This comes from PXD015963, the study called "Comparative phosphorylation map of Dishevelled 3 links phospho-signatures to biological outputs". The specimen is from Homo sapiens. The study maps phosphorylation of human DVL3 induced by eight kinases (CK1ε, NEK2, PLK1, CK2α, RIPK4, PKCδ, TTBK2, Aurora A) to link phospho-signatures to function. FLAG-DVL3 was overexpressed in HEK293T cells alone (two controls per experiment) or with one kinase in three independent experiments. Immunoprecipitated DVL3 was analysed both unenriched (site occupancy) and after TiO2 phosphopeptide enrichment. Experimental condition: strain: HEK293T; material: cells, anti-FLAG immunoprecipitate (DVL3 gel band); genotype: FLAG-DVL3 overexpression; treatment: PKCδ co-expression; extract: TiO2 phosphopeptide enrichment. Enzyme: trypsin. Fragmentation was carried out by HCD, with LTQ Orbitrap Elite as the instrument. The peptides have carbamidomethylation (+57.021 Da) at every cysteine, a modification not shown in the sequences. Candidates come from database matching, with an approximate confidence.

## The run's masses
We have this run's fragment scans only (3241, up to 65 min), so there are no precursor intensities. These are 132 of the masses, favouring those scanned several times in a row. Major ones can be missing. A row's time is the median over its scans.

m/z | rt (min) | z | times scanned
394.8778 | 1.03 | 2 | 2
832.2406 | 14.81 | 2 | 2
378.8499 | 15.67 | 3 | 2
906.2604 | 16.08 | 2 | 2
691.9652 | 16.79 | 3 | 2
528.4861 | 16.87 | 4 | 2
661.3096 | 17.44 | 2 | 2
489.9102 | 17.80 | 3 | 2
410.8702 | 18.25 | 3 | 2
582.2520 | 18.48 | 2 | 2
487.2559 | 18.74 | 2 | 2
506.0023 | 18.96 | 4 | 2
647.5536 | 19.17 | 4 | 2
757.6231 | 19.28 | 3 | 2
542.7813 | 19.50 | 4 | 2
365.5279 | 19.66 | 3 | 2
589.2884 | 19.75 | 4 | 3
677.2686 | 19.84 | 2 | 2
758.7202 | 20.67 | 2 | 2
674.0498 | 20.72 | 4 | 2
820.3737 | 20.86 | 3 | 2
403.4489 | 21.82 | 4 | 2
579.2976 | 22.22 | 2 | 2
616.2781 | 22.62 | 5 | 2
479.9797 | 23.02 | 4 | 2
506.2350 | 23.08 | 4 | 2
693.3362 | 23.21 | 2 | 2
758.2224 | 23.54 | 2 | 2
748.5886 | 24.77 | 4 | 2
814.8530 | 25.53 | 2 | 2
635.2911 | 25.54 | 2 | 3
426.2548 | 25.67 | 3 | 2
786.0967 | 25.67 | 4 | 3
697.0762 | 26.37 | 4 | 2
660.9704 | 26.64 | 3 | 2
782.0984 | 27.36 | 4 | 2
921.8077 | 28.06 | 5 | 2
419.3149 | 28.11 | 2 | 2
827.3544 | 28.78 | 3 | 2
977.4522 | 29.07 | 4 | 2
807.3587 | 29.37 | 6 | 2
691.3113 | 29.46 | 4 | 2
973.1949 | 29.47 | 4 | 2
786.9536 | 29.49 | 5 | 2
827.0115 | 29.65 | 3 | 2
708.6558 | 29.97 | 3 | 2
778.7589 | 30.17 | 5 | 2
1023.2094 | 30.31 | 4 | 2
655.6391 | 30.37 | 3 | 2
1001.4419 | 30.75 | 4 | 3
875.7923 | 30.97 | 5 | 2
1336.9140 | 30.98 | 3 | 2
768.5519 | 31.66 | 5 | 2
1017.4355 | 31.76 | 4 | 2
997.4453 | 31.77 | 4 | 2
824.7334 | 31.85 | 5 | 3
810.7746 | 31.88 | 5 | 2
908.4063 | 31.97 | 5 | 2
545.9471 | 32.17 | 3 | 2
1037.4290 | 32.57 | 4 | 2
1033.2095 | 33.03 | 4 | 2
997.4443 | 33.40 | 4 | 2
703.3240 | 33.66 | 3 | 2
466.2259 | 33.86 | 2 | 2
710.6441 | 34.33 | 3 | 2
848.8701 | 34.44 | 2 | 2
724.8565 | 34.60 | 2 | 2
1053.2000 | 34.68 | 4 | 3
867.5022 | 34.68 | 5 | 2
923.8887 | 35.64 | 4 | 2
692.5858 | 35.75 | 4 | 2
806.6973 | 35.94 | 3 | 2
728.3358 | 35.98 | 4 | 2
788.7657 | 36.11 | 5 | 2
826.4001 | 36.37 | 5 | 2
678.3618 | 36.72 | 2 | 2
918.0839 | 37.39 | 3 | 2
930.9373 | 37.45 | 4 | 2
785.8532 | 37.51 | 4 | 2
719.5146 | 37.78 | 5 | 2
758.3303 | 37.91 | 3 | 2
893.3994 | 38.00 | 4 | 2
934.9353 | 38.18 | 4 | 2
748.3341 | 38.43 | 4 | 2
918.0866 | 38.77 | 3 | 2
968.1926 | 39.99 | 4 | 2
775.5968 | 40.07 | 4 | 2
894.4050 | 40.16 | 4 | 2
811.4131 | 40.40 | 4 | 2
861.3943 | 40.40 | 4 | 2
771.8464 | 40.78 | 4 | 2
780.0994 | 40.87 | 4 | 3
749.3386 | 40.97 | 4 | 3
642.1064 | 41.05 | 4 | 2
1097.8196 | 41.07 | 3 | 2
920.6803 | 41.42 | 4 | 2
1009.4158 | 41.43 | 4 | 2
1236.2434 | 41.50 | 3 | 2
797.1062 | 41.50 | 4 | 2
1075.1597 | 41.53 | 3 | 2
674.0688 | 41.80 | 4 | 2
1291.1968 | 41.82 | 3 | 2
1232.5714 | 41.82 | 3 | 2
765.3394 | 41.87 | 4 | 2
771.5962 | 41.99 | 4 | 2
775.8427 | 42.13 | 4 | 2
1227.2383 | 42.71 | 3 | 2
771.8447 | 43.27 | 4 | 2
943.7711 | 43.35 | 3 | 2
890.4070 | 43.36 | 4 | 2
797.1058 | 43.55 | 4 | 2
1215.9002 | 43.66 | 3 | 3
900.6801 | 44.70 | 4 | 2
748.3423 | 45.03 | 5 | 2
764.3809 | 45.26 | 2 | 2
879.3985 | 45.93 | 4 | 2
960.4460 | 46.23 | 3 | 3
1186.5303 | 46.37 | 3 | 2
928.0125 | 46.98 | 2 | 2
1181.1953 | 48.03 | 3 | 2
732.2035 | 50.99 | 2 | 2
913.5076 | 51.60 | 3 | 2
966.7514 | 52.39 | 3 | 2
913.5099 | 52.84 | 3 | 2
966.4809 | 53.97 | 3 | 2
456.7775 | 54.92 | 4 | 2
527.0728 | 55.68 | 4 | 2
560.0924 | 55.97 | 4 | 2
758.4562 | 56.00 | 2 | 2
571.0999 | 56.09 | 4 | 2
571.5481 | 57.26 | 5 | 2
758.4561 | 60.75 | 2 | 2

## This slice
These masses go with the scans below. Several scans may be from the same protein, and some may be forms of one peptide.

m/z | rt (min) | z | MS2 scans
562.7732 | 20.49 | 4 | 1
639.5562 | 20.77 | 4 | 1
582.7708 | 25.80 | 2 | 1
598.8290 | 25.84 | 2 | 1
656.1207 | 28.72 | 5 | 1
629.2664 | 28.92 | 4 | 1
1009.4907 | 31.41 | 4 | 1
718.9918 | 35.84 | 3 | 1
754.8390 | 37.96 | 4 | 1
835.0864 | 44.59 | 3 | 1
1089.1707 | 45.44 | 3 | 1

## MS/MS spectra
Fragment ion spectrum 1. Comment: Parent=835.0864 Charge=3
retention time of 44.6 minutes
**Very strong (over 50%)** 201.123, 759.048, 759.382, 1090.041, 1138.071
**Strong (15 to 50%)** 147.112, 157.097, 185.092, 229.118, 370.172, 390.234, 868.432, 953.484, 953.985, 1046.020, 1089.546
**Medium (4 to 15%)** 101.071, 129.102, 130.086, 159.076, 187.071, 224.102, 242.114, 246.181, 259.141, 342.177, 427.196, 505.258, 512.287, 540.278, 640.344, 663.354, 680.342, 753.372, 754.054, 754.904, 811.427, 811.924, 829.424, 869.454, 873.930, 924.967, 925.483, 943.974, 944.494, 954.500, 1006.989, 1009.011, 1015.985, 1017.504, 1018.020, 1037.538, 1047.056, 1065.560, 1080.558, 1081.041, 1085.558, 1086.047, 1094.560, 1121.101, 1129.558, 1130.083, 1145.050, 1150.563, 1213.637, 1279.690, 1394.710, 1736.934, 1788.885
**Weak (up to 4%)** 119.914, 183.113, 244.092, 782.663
Possible sequences: not identified

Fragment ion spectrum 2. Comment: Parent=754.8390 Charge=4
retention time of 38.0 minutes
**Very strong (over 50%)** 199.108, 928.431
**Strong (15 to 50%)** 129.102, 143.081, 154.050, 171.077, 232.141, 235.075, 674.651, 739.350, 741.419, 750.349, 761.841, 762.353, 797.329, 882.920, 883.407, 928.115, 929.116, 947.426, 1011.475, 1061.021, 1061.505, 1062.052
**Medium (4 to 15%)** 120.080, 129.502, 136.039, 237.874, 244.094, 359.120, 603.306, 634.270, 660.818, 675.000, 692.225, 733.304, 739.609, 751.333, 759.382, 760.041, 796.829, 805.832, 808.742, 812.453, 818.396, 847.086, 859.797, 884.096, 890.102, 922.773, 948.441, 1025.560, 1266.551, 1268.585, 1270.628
Possible sequences:
* SM[Oxidation]DQDFGVVKEEISDDNARLPCFN[Deamidated]GR, fair
* SM[Oxidation]DQDFGVVKEEISDDN[Deamidated]ARLPCFNGR, speculative
The fragments leave the site open.
Labelled peaks (top candidate): 232.141 y2, 751.333 y6, 603.306 y10^2+, 660.818 y11^2+, 761.841 y13^2+, 818.396 y14^2+, 882.920 y15^2+, 947.426 y16^2+, 1011.475 y17^2+, 674.651 y17^3+, 1061.021 y18^2+, 808.742 y21^3+, 847.086 y22^3+, 928.115 y24^3+, 235.075 b2, 171.077 b2-CH4SO, 739.350 b13-NH3^2+, 750.349 precursor-H2O^4+, 120.080 imm(F)

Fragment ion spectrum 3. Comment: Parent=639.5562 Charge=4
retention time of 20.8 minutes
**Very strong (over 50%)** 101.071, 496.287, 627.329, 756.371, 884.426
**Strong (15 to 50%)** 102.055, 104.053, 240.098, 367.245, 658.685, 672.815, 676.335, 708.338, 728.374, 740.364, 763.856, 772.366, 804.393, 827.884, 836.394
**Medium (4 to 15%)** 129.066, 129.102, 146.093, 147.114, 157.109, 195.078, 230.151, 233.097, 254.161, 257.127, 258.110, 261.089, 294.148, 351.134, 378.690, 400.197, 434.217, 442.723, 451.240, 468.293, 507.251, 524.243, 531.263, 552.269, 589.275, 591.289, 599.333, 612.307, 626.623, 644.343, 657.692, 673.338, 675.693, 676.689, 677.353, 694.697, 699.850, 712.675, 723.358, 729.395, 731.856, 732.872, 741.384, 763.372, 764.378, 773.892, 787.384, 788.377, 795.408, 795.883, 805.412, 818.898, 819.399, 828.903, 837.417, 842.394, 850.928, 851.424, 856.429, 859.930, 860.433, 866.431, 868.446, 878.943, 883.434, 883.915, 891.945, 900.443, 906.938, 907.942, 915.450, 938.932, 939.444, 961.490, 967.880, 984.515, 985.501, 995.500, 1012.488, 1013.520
Possible sequences:
* RPLEMEQQQAYRPEM[Oxidation]KTEM[Oxidation]K, firm
Labelled peaks: 147.114 y1, 294.148 y2, 524.243 y4, 591.289 y9^2+, 672.815 y10^2+, 708.338 y11^2+, 772.366 y12^2+, 836.394 y13^2+, 254.161 b2, 367.245 b3, 496.287 b4, 627.329 b5, 756.371 b6, 378.690 b6^2+, 884.426 b7, 442.723 b7^2+, 1012.488 b8, 129.102 y1-H2O, 230.151 y2-CH4SO, 676.335 y11-CH4SO^2+, 740.364 y12-CH4SO^2+, 763.372 y12-H2O^2+, 763.856 y12-NH3^2+, 804.393 y13-CH4SO^2+, 827.884 y13-NH3^2+, 866.431 b7-H2O, 805.412 b13-H2O^2+, 468.293 a4, 599.333 a5, 728.374 a6, 233.097 internal-EM-CO, 240.098 internal-EQ-H2O, 258.110 internal-EQ, 261.089 internal-EM, 101.071 imm(Q), 102.055 imm(E), 104.053 imm(M)

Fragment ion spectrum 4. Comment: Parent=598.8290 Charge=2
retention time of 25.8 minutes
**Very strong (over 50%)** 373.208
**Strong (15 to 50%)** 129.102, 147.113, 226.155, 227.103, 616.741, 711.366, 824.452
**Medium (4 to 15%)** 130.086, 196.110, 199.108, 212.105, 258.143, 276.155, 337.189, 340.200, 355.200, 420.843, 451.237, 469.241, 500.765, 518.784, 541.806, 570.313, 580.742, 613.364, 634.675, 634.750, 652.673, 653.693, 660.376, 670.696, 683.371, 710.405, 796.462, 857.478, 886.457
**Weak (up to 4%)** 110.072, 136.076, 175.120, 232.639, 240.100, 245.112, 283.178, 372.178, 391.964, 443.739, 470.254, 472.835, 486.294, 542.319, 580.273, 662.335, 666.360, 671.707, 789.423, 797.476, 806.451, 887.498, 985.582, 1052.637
Possible sequences:
* GGPKEELIPEK, firm
Labelled peaks: 147.113 y1, 276.155 y2, 373.208 y3, 486.294 y4, 857.478 y7, 541.806 y9^2+, 570.313 y10^2+, 212.105 b3, 340.200 b4, 469.241 b5, 711.366 b7, 824.452 b8, 129.102 y1-H2O, 130.086 y1-NH3, 258.143 y2-H2O, 355.200 y3-H2O, 710.405 y6-H2O, 451.237 b5-H2O, 580.273 b6-H2O, 806.451 b8-H2O, 683.371 a7, 199.108 internal-PE-CO, 226.155 internal-PK, 227.103 internal-PE, 283.178 internal-GPK, 372.178 internal-EEL

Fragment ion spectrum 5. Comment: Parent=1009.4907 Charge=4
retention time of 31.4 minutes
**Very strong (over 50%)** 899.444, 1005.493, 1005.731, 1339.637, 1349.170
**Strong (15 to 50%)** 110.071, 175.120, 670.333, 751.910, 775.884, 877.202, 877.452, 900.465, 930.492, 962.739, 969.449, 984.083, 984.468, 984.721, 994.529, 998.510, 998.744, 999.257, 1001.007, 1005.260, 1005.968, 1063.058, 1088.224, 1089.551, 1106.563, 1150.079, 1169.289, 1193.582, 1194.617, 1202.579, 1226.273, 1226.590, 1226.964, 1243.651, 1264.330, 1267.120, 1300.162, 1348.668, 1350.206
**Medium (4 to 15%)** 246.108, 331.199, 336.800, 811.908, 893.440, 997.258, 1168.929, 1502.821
Possible sequences:
* TSGIGDSRPPSFHPNVSSSHENLEPETETESVVSLRR, good
Labelled peaks: 175.120 y1, 751.910 y13^2+, 1106.563 y19^2+, 1150.079 y20^2+, 1193.582 y21^2+, 1300.162 y23^2+, 1348.668 y24^2+, 899.444 y24^3+, 1168.929 y31^3+, 1226.273 y33^3+, 246.108 b3, 1202.579 b12, 1339.637 b13, 670.333 b13^2+, 775.884 b15^2+, 1267.120 b24^2+, 1005.260 precursor-NH3^4+, 110.071 imm(H), 1349.170 y24^2+ isotope

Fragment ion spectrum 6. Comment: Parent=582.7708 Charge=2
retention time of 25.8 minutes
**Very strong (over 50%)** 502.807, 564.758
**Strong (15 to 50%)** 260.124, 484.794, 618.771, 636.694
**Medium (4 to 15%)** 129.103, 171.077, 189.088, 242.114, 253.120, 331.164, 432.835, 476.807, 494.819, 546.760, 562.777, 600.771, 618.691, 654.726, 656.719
Possible sequences: no reliable match

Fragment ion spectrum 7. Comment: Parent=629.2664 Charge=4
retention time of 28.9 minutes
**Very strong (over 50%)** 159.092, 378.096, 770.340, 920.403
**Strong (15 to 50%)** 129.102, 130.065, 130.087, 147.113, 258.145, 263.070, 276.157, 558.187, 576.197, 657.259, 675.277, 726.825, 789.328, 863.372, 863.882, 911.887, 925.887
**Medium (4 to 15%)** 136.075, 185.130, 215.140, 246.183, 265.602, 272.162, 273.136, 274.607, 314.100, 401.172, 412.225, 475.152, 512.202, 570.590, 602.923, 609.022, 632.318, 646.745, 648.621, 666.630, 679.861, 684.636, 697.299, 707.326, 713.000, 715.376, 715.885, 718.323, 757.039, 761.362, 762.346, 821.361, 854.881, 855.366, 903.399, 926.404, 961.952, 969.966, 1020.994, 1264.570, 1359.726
Possible sequences: not identified

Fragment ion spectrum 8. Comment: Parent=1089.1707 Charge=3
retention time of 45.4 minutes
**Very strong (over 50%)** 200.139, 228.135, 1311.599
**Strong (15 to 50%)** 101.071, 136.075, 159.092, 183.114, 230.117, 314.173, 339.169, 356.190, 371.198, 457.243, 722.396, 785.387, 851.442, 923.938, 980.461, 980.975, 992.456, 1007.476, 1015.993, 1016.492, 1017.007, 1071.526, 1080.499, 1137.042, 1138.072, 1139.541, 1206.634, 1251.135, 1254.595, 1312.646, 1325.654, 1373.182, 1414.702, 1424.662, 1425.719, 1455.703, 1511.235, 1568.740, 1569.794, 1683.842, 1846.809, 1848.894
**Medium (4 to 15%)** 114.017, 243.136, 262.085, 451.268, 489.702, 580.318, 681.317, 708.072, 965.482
Possible sequences:
* NLQTCM[Oxidation]EVLEALYDGSLGDCKEAAEIYR at M+1, firm
Labelled peaks: 451.268 y3, 580.318 y4, 722.396 y6, 851.442 y7, 1139.541 y9, 1254.595 y10, 1311.599 y11, 1424.662 y12, 1568.740 y14, 1846.809 y16, 980.461 y17^2+, 1015.993 y18^2+, 1080.499 y19^2+, 1137.042 y20^2+, 228.135 b2, 356.190 b3, 457.243 b4, 1007.476 y18-NH3^2+, 339.169 b3-NH3, 200.139 a2, 243.136 internal-LE, 262.085 internal-TC, 314.173 internal-LEA, 101.071 imm(Q), 136.075 imm(Y), 1016.492 y18^2+ isotope

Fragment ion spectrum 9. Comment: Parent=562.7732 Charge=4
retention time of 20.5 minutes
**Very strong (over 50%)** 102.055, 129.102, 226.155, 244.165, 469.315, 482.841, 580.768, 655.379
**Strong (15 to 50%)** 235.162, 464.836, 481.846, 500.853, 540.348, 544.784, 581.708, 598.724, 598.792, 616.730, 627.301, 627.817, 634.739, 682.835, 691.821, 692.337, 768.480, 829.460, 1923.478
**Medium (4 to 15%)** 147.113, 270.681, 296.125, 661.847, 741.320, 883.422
Possible sequences:
* KVTKNEEPS[Phospho]EEEIDAPKPK, tentative
* KVT[Phospho]KNEEPSEEEIDAPKPK, speculative
The fragments leave the site open.
Labelled peaks (top candidate): 147.113 y1, 244.165 y2, 469.315 y4, 235.162 y4^2+, 540.348 y5, 270.681 y5^2+, 655.379 y6, 129.102 y1-H2O, 226.155 y2-H2O, 627.301 b11-H3PO4^2+, 691.821 b12-H3PO4^2+, 102.055 imm(E)

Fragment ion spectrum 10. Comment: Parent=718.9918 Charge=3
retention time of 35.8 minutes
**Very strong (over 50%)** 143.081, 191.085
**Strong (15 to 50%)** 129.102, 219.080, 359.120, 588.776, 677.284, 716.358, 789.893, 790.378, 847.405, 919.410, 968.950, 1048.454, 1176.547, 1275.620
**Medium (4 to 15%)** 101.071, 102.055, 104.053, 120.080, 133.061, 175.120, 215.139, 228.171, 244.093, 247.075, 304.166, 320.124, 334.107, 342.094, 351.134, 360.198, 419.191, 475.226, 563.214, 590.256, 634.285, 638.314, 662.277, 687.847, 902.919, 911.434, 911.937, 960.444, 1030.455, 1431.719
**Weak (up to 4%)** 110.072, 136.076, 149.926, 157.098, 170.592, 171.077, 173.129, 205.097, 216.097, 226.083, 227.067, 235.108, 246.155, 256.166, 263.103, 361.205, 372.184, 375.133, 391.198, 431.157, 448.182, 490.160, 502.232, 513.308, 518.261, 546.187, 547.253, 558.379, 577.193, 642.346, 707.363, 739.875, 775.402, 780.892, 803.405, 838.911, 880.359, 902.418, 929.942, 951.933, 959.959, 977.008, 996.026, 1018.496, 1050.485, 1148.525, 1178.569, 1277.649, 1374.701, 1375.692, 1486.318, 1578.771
Possible sequences:
* SMDQDFGVVKEEISDDNAR, firm
Labelled peaks: 175.120 y1, 246.155 y2, 360.198 y3, 475.226 y4, 590.256 y5, 677.284 y6, 790.378 y7, 919.410 y8, 1048.454 y9, 1176.547 y10, 588.776 y10^2+, 1275.620 y11, 638.314 y11^2+, 1374.701 y12, 687.847 y12^2+, 1431.719 y13, 716.358 y13^2+, 1578.771 y14, 789.893 y14^2+, 847.405 y15^2+, 911.434 y16^2+, 968.950 y17^2+, 219.080 b2, 334.107 b3, 577.193 b5, 880.359 b8, 1030.455 y9-H2O, 780.892 y14-H2O^2+, 902.919 y16-NH3^2+, 960.444 y17-NH3^2+, 191.085 a2, 129.102 internal-GV-CO, 157.098 internal-GV, 205.097 internal-FG, 216.097 internal-DQ-CO, 228.171 internal-VK, 235.108 internal-DF-CO, 244.093 internal-DQ, 247.075 internal-MD, 256.166 internal-GVV, 263.103 internal-DF, 304.166 internal-FGV, 320.124 internal-DFG, 359.120 internal-DQD, 375.133 internal-MDQ, 419.191 internal-DFGV, 448.182 internal-QDFG, 490.160 internal-MDQD, 101.071 imm(Q), 102.055 imm(E), 104.053 imm(M), 120.080 imm(F), 911.937 y16^2+ isotope

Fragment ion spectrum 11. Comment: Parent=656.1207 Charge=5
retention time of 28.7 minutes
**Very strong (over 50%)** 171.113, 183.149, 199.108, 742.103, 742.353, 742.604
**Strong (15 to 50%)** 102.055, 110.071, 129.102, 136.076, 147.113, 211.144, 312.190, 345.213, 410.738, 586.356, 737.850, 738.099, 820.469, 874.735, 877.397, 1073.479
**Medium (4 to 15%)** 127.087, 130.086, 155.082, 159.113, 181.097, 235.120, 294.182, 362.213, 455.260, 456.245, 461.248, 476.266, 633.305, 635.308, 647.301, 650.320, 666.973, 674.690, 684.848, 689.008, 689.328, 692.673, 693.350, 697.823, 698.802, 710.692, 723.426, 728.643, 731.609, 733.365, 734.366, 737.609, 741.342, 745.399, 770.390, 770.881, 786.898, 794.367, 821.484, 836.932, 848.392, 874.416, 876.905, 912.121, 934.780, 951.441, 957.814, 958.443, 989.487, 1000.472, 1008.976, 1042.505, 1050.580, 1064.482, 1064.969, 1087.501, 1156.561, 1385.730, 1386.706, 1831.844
Possible sequences:
* TPLPTVNERDTENHTSVDGYTEPHIQPTK, good
Labelled peaks: 147.113 y1, 345.213 y3, 586.356 y5, 362.213 y6^2+, 820.469 y7, 410.738 y7^2+, 199.108 b2, 312.190 b3, 734.366 b13^2+, 129.102 y1-H2O, 130.086 y1-NH3, 455.260 y4-H2O, 456.245 y4-NH3, 181.097 b2-H2O, 294.182 b3-H2O, 794.367 b14-NH3^2+, 171.113 a2, 102.055 imm(E), 110.071 imm(H), 136.076 imm(Y)

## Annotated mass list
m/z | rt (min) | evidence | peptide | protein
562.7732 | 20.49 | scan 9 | KVTKNEEPS[Phospho]EEEIDAPKPK (site uncertain) | DDX21
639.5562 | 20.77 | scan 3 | RPLEMEQQQAYRPEM[Oxidation]KTEM[Oxidation]K | HNRNPUL1
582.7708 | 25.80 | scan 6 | unassigned | -
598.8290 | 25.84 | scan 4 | GGPKEELIPEK | NAA15
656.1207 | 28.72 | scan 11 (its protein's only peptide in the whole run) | TPLPTVNERDTENHTSVDGYTEPHIQPTK | MARK1 (rests on one peptide)
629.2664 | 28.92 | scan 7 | unassigned | -
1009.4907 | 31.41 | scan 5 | TSGIGDSRPPSFHPNVSSSHENLEPETETESVVSLRR | DVL2
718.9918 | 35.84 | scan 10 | SMDQDFGVVKEEISDDNAR | DVL2
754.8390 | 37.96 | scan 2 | SM[Oxidation]DQDFGVVKEEISDDNARLPCFN[Deamidated]GR (site uncertain) | DVL2
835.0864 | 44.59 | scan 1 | unassigned | -
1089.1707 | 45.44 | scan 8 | NLQTCM[Oxidation]EVLEALYDGSLGDCKEAAEIYR at M+1 | NAA15

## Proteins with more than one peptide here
- Scans 2, 5 and 10: 3 peptides of Segment polarity protein dishevelled homolog DVL-2 (DVL2, O14641). These scans cover residues 59-84 and 125-161 of its 736 residues.
- Scans 4 and 8: 2 peptides of N-alpha-acetyltransferase 15, NatA auxiliary subunit (NAA15, Q9BXJ9). These scans cover residues 636-646 and 798-825 of its 866 residues.